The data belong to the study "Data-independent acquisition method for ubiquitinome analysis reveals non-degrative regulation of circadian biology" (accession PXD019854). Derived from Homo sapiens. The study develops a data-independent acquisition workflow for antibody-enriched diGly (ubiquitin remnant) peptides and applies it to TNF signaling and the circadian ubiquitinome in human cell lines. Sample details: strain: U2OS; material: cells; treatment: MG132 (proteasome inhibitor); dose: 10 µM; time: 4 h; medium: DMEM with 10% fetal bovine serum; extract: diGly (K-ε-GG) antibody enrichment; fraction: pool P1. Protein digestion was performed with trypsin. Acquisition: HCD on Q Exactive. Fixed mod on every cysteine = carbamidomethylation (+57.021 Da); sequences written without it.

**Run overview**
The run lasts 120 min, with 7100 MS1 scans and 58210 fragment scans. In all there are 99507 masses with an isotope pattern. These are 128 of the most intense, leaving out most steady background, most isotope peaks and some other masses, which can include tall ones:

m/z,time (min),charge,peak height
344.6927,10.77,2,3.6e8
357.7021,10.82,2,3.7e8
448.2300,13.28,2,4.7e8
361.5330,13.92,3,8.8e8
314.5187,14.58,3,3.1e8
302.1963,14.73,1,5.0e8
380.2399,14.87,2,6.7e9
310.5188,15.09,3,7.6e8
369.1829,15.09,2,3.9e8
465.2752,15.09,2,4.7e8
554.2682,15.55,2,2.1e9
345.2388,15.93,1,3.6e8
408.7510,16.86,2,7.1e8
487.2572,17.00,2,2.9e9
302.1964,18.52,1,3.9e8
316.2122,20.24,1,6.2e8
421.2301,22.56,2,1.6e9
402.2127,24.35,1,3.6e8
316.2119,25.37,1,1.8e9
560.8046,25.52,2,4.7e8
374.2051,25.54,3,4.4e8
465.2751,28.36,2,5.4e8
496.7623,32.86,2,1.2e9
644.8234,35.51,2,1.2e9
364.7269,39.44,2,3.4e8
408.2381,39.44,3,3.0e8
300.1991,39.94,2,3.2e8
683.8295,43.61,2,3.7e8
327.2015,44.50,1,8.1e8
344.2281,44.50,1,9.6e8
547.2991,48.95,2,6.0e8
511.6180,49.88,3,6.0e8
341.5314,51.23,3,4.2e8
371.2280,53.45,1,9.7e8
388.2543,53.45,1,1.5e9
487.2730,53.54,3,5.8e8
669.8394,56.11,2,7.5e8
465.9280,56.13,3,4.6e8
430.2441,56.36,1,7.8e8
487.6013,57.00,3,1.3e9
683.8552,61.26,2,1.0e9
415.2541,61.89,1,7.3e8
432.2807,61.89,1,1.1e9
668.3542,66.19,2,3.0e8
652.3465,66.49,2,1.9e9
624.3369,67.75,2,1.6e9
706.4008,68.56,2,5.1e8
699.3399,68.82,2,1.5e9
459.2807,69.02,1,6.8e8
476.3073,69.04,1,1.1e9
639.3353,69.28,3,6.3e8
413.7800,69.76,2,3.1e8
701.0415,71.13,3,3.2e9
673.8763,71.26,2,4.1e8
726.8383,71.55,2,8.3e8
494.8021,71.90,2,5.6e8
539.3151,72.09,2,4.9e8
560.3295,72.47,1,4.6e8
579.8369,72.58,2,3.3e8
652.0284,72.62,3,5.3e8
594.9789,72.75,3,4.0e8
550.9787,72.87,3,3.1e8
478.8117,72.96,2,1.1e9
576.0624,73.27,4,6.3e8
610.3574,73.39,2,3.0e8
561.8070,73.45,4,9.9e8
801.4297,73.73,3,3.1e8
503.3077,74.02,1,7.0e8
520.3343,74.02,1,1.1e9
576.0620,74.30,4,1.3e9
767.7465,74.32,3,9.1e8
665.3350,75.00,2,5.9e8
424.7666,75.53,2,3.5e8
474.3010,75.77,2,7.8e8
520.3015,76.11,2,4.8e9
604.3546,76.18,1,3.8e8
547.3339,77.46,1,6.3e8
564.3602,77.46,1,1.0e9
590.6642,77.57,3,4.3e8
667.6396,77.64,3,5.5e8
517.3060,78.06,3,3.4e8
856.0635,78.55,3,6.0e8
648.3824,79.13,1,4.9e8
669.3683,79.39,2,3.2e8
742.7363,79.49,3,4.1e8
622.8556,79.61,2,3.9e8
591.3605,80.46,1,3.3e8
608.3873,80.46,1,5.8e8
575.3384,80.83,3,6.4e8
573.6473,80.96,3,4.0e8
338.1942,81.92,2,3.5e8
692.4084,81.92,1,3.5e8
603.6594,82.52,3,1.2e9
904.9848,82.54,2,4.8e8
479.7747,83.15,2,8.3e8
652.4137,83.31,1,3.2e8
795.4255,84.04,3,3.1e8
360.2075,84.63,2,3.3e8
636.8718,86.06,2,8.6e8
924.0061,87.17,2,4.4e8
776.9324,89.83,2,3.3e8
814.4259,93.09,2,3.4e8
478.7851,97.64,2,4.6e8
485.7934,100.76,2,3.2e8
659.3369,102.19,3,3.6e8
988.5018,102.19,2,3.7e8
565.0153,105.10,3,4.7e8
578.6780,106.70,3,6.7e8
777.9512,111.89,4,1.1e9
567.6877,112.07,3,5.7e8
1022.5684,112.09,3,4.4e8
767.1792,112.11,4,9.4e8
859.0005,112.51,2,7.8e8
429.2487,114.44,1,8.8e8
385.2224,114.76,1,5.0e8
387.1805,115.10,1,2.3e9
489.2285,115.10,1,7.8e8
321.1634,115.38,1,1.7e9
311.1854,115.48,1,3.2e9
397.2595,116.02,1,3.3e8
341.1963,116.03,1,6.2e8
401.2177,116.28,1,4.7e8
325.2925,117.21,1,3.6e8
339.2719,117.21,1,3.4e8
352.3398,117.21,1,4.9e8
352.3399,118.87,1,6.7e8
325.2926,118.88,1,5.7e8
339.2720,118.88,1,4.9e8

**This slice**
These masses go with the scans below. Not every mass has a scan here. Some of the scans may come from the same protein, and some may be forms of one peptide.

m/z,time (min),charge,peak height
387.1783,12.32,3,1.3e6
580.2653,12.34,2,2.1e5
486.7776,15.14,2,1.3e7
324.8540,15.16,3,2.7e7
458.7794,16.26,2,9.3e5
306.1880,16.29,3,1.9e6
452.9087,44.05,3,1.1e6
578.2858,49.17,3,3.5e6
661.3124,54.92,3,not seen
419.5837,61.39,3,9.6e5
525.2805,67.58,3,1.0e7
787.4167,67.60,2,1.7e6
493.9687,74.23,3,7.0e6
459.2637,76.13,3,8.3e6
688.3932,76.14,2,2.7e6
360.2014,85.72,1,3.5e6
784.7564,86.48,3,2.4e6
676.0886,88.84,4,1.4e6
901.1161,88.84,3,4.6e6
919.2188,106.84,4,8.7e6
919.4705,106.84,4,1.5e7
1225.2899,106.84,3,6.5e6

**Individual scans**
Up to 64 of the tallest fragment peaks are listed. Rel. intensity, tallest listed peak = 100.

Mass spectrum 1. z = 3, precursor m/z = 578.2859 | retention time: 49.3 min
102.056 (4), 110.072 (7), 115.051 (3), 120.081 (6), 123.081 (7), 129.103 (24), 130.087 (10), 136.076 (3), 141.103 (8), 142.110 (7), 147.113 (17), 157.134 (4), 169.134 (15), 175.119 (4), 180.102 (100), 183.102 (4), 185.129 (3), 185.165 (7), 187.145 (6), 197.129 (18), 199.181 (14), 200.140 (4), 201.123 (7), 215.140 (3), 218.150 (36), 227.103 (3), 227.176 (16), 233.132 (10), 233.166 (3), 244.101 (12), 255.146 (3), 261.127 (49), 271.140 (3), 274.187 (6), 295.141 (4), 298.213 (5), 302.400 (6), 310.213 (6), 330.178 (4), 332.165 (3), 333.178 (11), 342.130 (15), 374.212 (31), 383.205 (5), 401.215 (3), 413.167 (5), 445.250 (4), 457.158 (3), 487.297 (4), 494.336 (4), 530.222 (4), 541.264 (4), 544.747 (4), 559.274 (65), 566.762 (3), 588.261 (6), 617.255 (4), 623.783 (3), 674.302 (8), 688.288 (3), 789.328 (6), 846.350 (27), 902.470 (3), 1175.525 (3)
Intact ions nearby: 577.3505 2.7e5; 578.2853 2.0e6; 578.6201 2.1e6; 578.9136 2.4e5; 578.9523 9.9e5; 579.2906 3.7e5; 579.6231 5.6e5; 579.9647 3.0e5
Candidates, best first: {"LM(ox)LLASK(gg)GDDPEDAK": "confident, 99%"}
Peak labels: E immonium = 102.06, y1-18 = 129.10, y1-17 = 130.09, y1 = 147.11, internal-LA-28 = 157.13, internal-LA = 185.13, b2-64 = 197.13, internal-LL-28 = 199.18, y2-18 = 200.14, y2-17 = 201.12, y2 = 218.15, internal-PE = 227.10, internal-LL = 227.18, a2 = 233.13, b2 = 261.13, internal-LLA = 298.21, b3-64 = 310.21, internal-SK(gg) = 330.18, y3 = 333.18, internal-DPE = 342.13, b3 = 374.21, internal-ASK(gg)-18 = 383.21, internal-ASK(gg) = 401.22, internal-PEDA = 413.17, internal-M(ox)LLA = 445.25, internal-DDPE = 457.16, b4 = 487.30, b5-64 = 494.34, internal-K(gg)GDD = 530.22, y5-18 = 541.26, y9^2 = 544.75, y5 = 559.27, y10^2 = 588.26, y11^2 = 623.78, y6 = 674.30, y7 = 789.33, y8 = 846.35, y10 = 1175.53

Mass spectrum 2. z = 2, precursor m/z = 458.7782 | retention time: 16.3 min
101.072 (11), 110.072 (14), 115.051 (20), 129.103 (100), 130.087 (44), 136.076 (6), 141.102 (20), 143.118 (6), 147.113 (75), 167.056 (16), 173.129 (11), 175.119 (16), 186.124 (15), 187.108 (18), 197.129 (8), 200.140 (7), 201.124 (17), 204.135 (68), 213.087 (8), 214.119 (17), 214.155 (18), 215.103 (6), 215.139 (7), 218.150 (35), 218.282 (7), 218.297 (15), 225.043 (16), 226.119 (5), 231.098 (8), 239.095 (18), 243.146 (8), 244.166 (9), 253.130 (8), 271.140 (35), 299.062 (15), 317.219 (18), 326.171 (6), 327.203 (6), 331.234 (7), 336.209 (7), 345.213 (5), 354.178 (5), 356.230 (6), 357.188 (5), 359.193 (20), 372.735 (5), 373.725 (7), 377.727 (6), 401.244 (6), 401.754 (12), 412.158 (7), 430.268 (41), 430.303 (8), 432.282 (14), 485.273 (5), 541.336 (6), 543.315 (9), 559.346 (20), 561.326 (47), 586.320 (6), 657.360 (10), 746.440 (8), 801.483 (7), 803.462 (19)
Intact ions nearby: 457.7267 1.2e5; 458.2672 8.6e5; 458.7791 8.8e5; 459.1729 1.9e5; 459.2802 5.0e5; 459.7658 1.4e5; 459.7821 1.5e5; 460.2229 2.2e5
Candidates, best first: {"LK(gg)ETLAK": "confident, 99%"}
Peak labels: y1-18 = 129.10, y1-17 = 130.09, y1 = 147.11, y2-18 = 200.14, y2-17 = 201.12, y2 = 218.15, y3 = 331.23, b2 = 356.23, y4 = 432.28, b3 = 485.27, y5-18 = 543.32, y5 = 561.33, b4 = 586.32, y6 = 803.46

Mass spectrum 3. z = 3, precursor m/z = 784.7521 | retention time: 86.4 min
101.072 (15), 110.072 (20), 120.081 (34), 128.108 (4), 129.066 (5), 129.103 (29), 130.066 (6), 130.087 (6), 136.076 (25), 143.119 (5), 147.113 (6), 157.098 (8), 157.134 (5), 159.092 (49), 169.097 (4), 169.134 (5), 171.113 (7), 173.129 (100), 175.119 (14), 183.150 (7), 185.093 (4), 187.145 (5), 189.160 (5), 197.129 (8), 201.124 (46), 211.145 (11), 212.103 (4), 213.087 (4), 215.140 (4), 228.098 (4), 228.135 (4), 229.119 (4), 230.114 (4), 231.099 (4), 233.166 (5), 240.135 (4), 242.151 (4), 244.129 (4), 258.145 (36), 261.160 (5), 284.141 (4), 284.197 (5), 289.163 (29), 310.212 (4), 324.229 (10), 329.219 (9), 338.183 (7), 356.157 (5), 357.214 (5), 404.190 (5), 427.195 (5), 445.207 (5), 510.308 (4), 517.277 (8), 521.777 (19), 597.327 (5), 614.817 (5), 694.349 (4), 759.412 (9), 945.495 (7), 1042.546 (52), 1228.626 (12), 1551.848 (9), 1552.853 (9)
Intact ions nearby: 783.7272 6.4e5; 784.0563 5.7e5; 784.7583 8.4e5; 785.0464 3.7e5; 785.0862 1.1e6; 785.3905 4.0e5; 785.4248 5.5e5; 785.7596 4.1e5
Candidates, best first: {"TVGVSGTQAPLLWPWK(gg)LDNR": "confident, 99%"}
Peak labels: Q immonium = 101.07, internal-VG-28 = 129.10, internal-VG = 157.10, W immonium = 159.09, internal-AP = 169.10, a2 = 173.13, y1 = 175.12, internal-PL-28 = 183.15, b2 = 201.12, internal-PL = 211.15, internal-TQ-18 = 212.10, internal-LD = 229.12, internal-TQ = 230.11, b3-18 = 240.14, internal-GVS = 244.13, b3 = 258.15, internal-WP = 284.14, y2 = 289.16, internal-PLL = 324.23, a4 = 329.22, b4 = 357.21, y3 = 404.19, internal-PLLW = 510.31, y4 = 517.28, y7^2 = 521.78, y8^2 = 614.82, y5 = 759.41, y6 = 945.50, y7 = 1042.55, y8 = 1228.63, y11 = 1551.85, y11+i = 1552.85

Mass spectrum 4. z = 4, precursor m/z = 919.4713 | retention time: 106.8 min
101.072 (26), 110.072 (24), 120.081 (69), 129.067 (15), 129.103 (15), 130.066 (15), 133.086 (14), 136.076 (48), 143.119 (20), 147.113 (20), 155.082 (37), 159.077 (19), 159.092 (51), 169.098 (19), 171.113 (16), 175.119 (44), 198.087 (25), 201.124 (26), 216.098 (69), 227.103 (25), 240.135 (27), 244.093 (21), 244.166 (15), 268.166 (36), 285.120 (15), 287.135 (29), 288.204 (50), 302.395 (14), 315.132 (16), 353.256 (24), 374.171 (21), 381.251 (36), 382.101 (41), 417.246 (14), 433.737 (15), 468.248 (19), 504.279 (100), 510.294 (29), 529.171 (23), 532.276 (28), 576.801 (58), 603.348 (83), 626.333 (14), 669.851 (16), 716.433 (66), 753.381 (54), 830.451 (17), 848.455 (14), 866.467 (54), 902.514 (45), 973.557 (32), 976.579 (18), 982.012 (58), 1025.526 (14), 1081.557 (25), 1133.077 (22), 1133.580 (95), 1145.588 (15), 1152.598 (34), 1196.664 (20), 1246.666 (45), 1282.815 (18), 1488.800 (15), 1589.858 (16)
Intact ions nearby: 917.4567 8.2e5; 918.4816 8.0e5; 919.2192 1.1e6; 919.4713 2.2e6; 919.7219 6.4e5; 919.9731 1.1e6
Candidates, best first: {"GPLLEDGALSQAVSAGASSPEFTK(gg)LCAWLVSELR picked at isotope +1": "confident, 99%"}
Peak labels: Q immonium = 101.07, F immonium = 120.08, internal-GA = 129.07, internal-AV-28 = 143.12, b2 = 155.08, internal-SA = 159.08, W immonium = 159.09, internal-AV = 171.11, y1 = 175.12, internal-SQ-18 = 198.09, internal-LS = 201.12, internal-SQ = 216.10, internal-PE = 227.10, internal-DGA = 244.09, b3 = 268.17, internal-SQA = 287.14, y2 = 288.20, a4 = 353.26, internal-PEF = 374.17, b4 = 381.25, y3 = 417.25, y4 = 504.28, b5 = 510.29, y5 = 603.35, y6 = 716.43, b8 = 753.38, b9-18 = 848.46, b9 = 866.47, y7 = 902.51, y8 = 973.56, y15^2 = 982.01, y16^2 = 1025.53, b11 = 1081.56, y19^2 = 1133.08, y9 = 1133.58, b12 = 1152.60, y10 = 1246.67, y11 = 1488.80, y12 = 1589.86

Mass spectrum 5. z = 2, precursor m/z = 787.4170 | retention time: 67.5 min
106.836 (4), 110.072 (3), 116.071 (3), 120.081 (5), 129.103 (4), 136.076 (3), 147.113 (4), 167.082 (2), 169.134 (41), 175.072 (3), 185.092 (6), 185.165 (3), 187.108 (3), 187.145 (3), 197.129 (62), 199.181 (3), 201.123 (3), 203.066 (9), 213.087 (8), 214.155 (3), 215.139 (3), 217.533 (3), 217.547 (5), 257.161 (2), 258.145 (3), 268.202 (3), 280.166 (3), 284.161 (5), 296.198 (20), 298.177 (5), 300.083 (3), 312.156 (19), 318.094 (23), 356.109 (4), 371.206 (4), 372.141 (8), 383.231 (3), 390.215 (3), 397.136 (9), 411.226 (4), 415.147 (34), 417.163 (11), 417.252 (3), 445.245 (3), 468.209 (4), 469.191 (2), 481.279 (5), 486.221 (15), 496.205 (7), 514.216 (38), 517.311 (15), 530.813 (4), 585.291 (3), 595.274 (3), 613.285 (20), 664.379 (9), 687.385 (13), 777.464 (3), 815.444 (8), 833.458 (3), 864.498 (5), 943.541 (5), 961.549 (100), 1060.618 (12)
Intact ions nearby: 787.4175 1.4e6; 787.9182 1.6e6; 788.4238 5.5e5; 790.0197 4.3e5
Candidates, best first: {"SDDPVVPSLFK(gg)QK": "confident, 99%"}
Peak labels: F immonium = 120.08, y1-18 = 129.10, y1 = 147.11, internal-PS-18 = 167.08, internal-PV-28 = 169.13, a2 = 175.07, internal-PS = 185.09, internal-PV = 197.13, internal-SL = 201.12, b2 = 203.07, internal-DP = 213.09, y2-18 = 257.16, y2-17 = 258.15, internal-PSL-18 = 280.17, internal-VPS = 284.16, internal-PVV = 296.20, internal-PSL = 298.18, b3-18 = 300.08, internal-DPV = 312.16, b3 = 318.09, internal-K(gg)Q = 371.21, internal-VVPS = 383.23, internal-FK(gg) = 390.22, b4-18 = 397.14, internal-DPVV = 411.23, b4 = 415.15, internal-PSLF = 445.25, y7^2 = 481.28, a5 = 486.22, b5-18 = 496.21, b5 = 514.22, y3 = 517.31, y8^2 = 530.81, a6 = 585.29, b6-18 = 595.27, b6 = 613.29, y4 = 664.38, internal-PSLFK(gg) = 687.39, y5 = 777.46, internal-PSLFK(gg)Q = 815.44, y6 = 864.50, y7-18 = 943.54, y7 = 961.55, y8 = 1060.62

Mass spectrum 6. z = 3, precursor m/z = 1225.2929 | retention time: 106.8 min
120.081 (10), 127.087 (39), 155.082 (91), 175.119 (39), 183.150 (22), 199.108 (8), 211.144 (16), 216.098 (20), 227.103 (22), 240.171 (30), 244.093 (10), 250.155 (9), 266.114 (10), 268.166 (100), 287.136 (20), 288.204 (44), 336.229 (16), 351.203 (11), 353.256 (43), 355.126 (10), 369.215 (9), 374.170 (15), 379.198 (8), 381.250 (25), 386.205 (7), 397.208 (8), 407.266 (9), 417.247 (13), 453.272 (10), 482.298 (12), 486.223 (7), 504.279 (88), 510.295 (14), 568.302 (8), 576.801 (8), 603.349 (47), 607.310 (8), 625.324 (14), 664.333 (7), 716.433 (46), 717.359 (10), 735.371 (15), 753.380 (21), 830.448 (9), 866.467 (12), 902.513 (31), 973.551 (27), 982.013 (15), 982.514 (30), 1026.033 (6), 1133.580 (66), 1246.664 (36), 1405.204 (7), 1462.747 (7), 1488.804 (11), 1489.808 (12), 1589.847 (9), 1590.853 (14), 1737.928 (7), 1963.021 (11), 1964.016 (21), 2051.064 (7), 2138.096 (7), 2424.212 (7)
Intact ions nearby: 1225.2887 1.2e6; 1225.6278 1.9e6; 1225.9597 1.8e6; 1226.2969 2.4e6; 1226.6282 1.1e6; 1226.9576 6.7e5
Candidates, best first: {"GPLLEDGALSQAVSAGASSPEFTK(gg)LCAWLVSELR": "confident, 99%"}
Peak labels: F immonium = 120.08, a2 = 127.09, b2 = 155.08, y1 = 175.12, internal-PL-28 = 183.15, internal-PE-28 = 199.11, internal-PL = 211.14, internal-SQ = 216.10, internal-PE = 227.10, a3 = 240.17, internal-DGA = 244.09, b3-18 = 250.16, b3 = 268.17, internal-SQA = 287.14, y2 = 288.20, a4 = 353.26, internal-PEF = 374.17, b4 = 381.25, internal-SQAV = 386.21, y3 = 417.25, internal-PLLE = 453.27, a5 = 482.30, y4 = 504.28, b5 = 510.30, internal-PLLED = 568.30, y5 = 603.35, b6-18 = 607.31, b6 = 625.32, b7-18 = 664.33, y6 = 716.43, internal-PEFTK(gg) = 717.36, b8-18 = 735.37, b8 = 753.38, internal-PEFTK(gg)L = 830.45, b9 = 866.47, y7 = 902.51, y8 = 973.55, y15^2 = 982.01, y15^2+i = 982.51, y9 = 1133.58, y10 = 1246.66, y11 = 1488.80, y11+i = 1489.81, y12 = 1589.85, y12+i = 1590.85, y15 = 1963.02, y15+i = 1964.02

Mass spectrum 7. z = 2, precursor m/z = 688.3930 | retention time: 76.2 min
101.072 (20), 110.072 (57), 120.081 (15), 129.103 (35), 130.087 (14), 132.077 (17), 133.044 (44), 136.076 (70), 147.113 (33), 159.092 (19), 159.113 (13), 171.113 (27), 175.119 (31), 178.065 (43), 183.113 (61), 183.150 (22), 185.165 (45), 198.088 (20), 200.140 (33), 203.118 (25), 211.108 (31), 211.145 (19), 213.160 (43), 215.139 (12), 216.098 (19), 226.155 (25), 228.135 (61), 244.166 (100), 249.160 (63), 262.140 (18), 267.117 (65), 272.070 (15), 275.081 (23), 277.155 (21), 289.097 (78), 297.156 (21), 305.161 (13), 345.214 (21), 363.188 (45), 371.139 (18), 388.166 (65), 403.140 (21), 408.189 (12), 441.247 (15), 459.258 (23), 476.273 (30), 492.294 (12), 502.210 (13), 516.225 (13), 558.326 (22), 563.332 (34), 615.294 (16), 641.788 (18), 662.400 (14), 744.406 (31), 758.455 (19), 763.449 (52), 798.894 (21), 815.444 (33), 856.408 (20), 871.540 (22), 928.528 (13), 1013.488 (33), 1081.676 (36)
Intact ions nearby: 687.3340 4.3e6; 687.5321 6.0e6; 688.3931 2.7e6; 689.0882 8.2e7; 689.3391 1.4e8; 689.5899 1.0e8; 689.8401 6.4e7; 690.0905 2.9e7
Candidates, best first: {"M(ox)FPLLVEK(gg)LR": "probable, 85%"}
Peak labels: F immonium = 120.08, y1 = 175.12, a2 = 267.12, b4-64 = 441.25, y5 = 758.46, y6 = 871.54, y8 = 1081.68

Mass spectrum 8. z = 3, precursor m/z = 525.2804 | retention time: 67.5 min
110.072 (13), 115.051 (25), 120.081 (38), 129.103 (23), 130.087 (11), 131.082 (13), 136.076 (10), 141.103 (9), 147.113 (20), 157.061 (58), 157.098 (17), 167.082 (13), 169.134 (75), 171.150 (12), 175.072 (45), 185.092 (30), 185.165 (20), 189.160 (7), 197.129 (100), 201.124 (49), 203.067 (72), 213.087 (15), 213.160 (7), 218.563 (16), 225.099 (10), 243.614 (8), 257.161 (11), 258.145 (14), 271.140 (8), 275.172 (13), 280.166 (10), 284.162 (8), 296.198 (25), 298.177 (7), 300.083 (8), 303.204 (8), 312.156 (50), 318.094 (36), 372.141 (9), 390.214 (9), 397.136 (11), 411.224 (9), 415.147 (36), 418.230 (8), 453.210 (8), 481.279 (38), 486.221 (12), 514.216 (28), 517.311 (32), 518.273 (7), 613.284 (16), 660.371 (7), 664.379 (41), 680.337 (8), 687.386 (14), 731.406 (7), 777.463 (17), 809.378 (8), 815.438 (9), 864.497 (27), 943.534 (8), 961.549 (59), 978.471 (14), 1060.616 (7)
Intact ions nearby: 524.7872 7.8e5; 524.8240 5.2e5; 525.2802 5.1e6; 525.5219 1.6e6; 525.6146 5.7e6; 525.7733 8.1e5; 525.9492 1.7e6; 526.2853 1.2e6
Same neutral mass as scan 5, in a different charge state and at about the same time. Recurring here: that scan's y1, y3, y4, y5, y6, y7, y7^2 and y8.
Candidates, best first: {"SDDPVVPSLFK(gg)QK": "confident, 99%"}
Peak labels: F immonium = 120.08, y1-18 = 129.10, y1-17 = 130.09, y1 = 147.11, internal-PS-28 = 157.10, internal-PS-18 = 167.08, internal-PV-28 = 169.13, a2 = 175.07, internal-PS = 185.09, internal-PV = 197.13, internal-SL = 201.12, b2 = 203.07, internal-DP = 213.09, y2-18 = 257.16, y2-17 = 258.15, y2 = 275.17, internal-PSL-18 = 280.17, internal-VPS = 284.16, internal-PVV = 296.20, internal-PSL = 298.18, b3-18 = 300.08, internal-DPV = 312.16, b3 = 318.09, internal-FK(gg) = 390.21, b4-18 = 397.14, internal-DPVV = 411.22, b4 = 415.15, y7^2 = 481.28, a5 = 486.22, b5 = 514.22, y3 = 517.31, internal-FK(gg)Q = 518.27, b6 = 613.28, y4 = 664.38, internal-PSLFK(gg) = 687.39, y5 = 777.46, internal-PSLFK(gg)Q = 815.44, y6 = 864.50, y7-18 = 943.53, y7 = 961.55, y8 = 1060.62

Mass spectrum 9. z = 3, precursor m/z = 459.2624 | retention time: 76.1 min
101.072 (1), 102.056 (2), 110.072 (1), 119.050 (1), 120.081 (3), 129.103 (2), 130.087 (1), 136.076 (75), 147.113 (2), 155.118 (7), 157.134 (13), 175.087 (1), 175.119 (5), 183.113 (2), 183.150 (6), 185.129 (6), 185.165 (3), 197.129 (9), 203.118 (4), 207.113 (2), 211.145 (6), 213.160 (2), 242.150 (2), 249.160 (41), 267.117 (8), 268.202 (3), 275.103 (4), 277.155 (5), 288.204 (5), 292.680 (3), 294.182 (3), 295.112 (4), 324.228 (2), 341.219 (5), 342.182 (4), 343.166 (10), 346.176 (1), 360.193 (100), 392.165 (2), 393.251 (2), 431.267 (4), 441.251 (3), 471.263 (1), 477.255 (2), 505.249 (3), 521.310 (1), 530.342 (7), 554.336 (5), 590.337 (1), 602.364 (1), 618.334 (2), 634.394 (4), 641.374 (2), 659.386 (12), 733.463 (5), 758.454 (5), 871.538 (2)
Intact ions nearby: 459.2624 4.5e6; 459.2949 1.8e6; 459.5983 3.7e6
Same neutral mass as scan 7, at another charge and at about the same time. Shared peaks include that scan's y1, y5 and y6.
Candidates, best first: {"M(ox)FPLLVEK(gg)LR": "probable, 90%"}
Peak labels: E immonium = 102.06, F immonium = 120.08, y1 = 175.12, a2 = 267.12, y2 = 288.20, b2 = 295.11, b3 = 392.17, b4-64 = 441.25, a4 = 477.26, b4 = 505.25, y3 = 530.34, b5-64 = 554.34, a5 = 590.34, b5 = 618.33, y4-18 = 641.37, y4 = 659.39, y5 = 758.45, y6 = 871.54

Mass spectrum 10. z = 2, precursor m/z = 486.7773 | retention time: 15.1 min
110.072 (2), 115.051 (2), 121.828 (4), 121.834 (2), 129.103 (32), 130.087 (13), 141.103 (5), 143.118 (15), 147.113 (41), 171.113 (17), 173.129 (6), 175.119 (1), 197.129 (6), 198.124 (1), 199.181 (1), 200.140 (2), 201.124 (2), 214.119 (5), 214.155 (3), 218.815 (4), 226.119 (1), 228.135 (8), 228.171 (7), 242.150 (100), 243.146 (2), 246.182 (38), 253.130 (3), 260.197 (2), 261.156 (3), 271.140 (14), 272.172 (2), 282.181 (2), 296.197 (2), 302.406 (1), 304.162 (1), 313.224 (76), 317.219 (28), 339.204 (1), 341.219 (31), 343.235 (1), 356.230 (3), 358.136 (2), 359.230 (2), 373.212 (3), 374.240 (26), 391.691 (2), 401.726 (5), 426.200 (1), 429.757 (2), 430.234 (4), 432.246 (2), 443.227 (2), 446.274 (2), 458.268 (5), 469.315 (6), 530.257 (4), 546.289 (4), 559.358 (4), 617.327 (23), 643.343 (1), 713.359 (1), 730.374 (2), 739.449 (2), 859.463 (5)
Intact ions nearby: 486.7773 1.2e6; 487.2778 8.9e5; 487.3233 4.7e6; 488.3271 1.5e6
Candidates, best first: {"LK(gg)ANDGLK": "confident, 99%"}
Peak labels: y1-18 = 129.10, y1-17 = 130.09, y1 = 147.11, y2 = 260.20, y3 = 317.22, b2-17 = 339.20, b2 = 356.23, internal-ANDG = 358.14, y7^2 = 430.23, y4 = 432.25, y5 = 546.29, y6 = 617.33, b6 = 713.36, y7 = 859.46

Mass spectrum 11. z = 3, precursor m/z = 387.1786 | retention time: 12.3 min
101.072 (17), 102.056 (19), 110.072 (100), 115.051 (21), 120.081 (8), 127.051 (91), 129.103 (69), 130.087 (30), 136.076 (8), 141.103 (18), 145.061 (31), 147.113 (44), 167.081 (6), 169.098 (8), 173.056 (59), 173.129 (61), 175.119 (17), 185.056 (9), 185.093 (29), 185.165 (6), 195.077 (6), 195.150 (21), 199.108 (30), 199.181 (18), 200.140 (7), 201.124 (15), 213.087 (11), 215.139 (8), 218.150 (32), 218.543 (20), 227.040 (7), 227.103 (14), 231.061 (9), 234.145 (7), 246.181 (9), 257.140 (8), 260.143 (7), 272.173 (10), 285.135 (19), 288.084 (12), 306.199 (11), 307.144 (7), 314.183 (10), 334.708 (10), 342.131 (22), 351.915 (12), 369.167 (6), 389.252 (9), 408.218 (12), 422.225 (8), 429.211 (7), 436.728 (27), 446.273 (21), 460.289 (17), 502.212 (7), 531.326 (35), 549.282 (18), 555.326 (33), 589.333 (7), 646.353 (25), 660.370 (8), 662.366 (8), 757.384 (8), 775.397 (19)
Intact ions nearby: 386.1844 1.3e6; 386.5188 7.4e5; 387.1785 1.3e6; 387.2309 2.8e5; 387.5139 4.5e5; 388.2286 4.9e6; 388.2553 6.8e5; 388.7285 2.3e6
Candidates, best first: {"GDDPEDAK(gg)AK": "confident, 99%"}
Peak labels: E immonium = 102.06, y1-18 = 129.10, y1-17 = 130.09, a2 = 145.06, y1 = 147.11, b2 = 173.06, y2-18 = 200.14, y2-17 = 201.12, y2 = 218.15, b3 = 288.08, internal-DPE = 342.13, internal-DAK(gg) = 429.21, y7^2 = 436.73, y3 = 460.29, y4 = 531.33, y5 = 646.35, y6-18 = 757.38, y6 = 775.40

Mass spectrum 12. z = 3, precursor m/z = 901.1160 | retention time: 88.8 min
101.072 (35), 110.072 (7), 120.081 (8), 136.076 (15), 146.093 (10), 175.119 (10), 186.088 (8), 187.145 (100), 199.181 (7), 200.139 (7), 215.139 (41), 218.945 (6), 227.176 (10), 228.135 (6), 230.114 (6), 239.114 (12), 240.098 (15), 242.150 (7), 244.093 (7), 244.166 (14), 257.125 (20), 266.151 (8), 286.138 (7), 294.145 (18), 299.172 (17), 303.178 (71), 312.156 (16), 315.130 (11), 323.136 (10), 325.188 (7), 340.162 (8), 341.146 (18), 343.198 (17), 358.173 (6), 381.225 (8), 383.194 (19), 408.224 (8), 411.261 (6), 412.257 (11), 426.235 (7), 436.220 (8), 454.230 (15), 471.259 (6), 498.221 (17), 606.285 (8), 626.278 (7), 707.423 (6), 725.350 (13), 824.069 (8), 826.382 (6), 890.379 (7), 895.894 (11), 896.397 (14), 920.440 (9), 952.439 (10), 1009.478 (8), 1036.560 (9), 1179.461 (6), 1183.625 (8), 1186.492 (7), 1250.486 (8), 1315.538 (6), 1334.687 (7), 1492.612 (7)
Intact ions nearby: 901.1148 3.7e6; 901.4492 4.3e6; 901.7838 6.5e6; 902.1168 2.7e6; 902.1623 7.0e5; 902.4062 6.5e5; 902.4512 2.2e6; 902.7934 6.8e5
Candidates, best first: {"TIQQTLILANILEACEHM(ox)TSDQR": "confident, 99%"}
Peak labels: Q immonium = 101.07, H immonium = 110.07, y1 = 175.12, a2 = 187.15, b2 = 215.14, internal-LAN = 299.17, y2 = 303.18, b3-18 = 325.19, internal-QQT-18 = 340.16, b3 = 343.20, internal-QQT = 358.17, internal-ILAN = 412.26, b4-17 = 454.23, b4 = 471.26, y5 = 606.29, y7-64 = 826.38, y7 = 890.38, y15^2 = 895.89, y15^2+i = 896.40, y16-64^2 = 920.44, y16^2 = 952.44, y9 = 1179.46, y10-64 = 1186.49, y10 = 1250.49, y11-64 = 1315.54, y12 = 1492.61

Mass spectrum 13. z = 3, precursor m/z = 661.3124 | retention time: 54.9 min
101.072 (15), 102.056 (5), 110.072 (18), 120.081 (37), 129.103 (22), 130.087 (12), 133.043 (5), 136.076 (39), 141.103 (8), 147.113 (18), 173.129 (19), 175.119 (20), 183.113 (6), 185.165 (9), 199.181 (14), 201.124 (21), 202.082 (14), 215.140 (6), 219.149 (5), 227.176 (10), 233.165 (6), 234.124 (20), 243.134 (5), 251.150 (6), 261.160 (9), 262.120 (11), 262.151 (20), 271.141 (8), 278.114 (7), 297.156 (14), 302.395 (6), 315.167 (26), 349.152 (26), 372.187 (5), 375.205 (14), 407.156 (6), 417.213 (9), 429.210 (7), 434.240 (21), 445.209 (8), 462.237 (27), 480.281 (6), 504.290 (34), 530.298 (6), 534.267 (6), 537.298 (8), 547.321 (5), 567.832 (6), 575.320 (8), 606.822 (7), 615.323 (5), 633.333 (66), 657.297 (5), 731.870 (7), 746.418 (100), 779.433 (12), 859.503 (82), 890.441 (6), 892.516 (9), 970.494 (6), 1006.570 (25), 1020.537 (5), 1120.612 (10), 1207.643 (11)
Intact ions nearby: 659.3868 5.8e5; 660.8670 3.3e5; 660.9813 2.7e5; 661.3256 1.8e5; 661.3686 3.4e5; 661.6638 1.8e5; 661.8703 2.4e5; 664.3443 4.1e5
Candidates, best first: {"QADK(gg)CLNFLQDHSYK picked at isotope +1": "unlikely, 35%"}
Peak labels: a1 = 101.07, H immonium = 110.07, F immonium = 120.08, y1-18 = 129.10, y1-17 = 130.09, C(cam) immonium = 133.04, Y immonium = 136.08, y1 = 147.11, y4 = 534.27, y7 = 890.44

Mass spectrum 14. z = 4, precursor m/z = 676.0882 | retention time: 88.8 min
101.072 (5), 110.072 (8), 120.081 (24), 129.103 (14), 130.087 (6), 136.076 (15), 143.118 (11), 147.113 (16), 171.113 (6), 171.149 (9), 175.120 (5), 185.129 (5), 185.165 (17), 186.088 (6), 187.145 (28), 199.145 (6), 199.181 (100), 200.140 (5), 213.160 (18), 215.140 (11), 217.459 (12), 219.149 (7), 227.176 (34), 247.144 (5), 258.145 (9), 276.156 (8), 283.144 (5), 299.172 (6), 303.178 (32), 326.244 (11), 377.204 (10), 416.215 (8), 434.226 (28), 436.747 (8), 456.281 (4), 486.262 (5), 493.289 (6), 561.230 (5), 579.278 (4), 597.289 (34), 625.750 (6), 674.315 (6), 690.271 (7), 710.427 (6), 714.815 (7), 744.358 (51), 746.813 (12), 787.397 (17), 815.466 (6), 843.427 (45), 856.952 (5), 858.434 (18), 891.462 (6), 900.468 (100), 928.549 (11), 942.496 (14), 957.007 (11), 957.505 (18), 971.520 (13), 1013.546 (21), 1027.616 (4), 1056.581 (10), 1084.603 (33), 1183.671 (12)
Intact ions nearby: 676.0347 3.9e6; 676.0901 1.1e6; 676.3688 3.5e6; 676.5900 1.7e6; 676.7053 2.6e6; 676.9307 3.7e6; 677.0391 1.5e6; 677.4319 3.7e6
Same neutral mass as scan 12, in a different charge state and at about the same time. The peaks in common include scan 12's b2, y1 and y2.
Candidates, best first: {"TIQQTLILANILEACEHM(ox)TSDQR": "probable, 90%"}
Peak labels: Q immonium = 101.07, H immonium = 110.07, y1 = 175.12, a2 = 187.15, b2 = 215.14, y2 = 303.18, y10^2 = 625.75, y11^2 = 690.27, y12-64^2 = 714.82, y12^2 = 746.81
Likely also present: IISSDRDLLAVVFYGTEK [z=3] - y1 = 147.11, b2 = 227.18, y2 = 276.16, y3 = 377.20, y4 = 434.23, y5 = 597.29, y6 = 744.36, b7 = 787.40, y7 = 843.43, y8 = 942.50, b10 = 1084.60, b11 = 1183.67

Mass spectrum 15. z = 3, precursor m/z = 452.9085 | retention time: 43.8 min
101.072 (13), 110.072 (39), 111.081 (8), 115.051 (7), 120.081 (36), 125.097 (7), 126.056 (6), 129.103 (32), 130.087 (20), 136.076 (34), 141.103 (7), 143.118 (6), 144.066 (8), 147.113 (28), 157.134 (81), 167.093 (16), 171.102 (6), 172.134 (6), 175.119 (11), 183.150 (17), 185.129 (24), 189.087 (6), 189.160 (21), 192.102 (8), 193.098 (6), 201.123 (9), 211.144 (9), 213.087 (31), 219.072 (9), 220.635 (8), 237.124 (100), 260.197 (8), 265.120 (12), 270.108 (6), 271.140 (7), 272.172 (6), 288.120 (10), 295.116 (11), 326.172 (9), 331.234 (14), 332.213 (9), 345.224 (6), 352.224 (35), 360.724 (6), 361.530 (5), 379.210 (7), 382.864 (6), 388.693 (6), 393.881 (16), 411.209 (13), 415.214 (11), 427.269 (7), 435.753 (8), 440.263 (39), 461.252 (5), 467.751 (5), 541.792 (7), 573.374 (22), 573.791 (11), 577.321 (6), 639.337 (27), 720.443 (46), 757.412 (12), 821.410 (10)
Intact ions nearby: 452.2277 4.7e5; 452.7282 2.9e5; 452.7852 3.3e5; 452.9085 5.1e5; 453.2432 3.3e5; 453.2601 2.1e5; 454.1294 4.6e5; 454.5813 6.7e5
Candidates, best first: {"IPPDLPM(ox)HPAPR": "confident, 99%"}
Peak labels: H immonium = 110.07, y1 = 175.12, a2 = 183.15, b2 = 211.14, y4^2 = 220.64, y2 = 272.17, y7-64^2 = 379.21, y10^3 = 382.86, y7^2 = 411.21, y11^3 = 415.21, y8-64^2 = 435.75, y4 = 440.26, y8^2 = 467.75, y10-64^2 = 541.79, y10^2 = 573.79, y5 = 577.32, y7-64 = 757.41, y7 = 821.41

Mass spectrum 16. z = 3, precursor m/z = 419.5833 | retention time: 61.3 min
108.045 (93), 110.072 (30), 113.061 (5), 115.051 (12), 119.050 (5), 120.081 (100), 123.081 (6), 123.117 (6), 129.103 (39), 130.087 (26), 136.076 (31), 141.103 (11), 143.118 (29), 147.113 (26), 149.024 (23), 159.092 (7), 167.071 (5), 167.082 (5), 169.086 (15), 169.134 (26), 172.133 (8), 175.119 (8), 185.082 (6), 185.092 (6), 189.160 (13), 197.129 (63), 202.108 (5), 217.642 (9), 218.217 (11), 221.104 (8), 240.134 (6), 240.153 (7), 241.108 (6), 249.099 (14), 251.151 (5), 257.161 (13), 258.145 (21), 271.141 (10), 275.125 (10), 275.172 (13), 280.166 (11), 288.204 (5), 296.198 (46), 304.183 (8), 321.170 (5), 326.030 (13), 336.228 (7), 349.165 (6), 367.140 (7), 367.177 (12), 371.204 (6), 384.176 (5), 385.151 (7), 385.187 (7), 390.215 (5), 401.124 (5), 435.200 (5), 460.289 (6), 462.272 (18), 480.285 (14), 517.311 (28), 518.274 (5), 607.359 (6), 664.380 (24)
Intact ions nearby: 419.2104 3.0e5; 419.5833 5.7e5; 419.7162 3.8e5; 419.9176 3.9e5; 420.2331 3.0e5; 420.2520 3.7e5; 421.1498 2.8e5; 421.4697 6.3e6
Relative to scan 8, this peptide measures about 317.09 Da lighter. Recurring here: that scan's y1, y2, y3 and y4. Moved by the same mass: scan 8's b5 to 197.13 (b2 here), b6 to 296.20 (b3 here).
Candidates, best first: {"PVVPSLFK(gg)QK": "confident, 99%"}
Peak labels: F immonium = 120.08, y1-18 = 129.10, y1-17 = 130.09, y1 = 147.11, internal-PS-18 = 167.08, a2 = 169.13, internal-PS = 185.09, b2 = 197.13, y2-18 = 257.16, y2-17 = 258.15, y2 = 275.17, b3 = 296.20, internal-K(gg)Q = 371.20, internal-FK(gg) = 390.22, b5-18 = 462.27, b5 = 480.29, y3 = 517.31, internal-FK(gg)Q = 518.27, y4 = 664.38

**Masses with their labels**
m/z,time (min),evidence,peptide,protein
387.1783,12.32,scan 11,GDDPEDAK(gg)AK,DDX60L (or a close relative)
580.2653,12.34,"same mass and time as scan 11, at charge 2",GDDPEDAK(gg)AK,DDX60L (or a close relative)
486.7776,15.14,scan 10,LK(gg)ANDGLK,PTPRF
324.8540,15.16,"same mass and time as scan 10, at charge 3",LK(gg)ANDGLK,PTPRF
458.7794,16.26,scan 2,LK(gg)ETLAK,FAM98A
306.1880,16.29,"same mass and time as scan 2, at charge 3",LK(gg)ETLAK,FAM98A
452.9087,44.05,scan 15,IPPDLPM(ox)HPAPR,USP25
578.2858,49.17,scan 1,LM(ox)LLASK(gg)GDDPEDAK,DDX60L (or a close relative)
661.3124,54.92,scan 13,QADK(gg)CLNFLQDHSYK picked at isotope +1 (only a guess),"DDX60L, if the peptide is right"
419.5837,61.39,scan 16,PVVPSLFK(gg)QK,DDX60L
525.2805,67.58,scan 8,SDDPVVPSLFK(gg)QK,DDX60L
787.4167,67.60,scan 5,SDDPVVPSLFK(gg)QK,DDX60L
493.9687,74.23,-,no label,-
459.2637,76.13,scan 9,M(ox)FPLLVEK(gg)LR,DDX60L (or a close relative)
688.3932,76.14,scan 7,M(ox)FPLLVEK(gg)LR,DDX60L (or a close relative)
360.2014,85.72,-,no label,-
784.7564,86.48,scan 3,TVGVSGTQAPLLWPWK(gg)LDNR,DDX60L
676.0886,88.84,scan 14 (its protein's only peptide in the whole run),TIQQTLILANILEACEHM(ox)TSDQR,EXOSC3 (rests on one peptide)
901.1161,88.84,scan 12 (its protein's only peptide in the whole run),TIQQTLILANILEACEHM(ox)TSDQR,EXOSC3 (rests on one peptide)
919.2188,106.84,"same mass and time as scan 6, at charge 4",GPLLEDGALSQAVSAGASSPEFTK(gg)LCAWLVSELR,FAM98A
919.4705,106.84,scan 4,GPLLEDGALSQAVSAGASSPEFTK(gg)LCAWLVSELR picked at isotope +1,FAM98A
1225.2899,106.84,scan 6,GPLLEDGALSQAVSAGASSPEFTK(gg)LCAWLVSELR,FAM98A

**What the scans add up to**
- Scans 1, 3, 5, 7, 8, 9, 11 and 16: 6 peptides of Probable ATP-dependent RNA helicase DDX60-like (DDX60L, Q5H9U9). These scans cover residues 467-479, 1093-1102, 1356-1372 and 1597-1616 of its 1706 residues. 3 of the peptides could also come from a close relative. Scan 13 may belong here too.
- Scans 2, 4 and 6: 2 peptides of Protein FAM98A (FAM98A, Q8NCA5). These scans cover residues 21-54 and 175-181 of its 518 residues.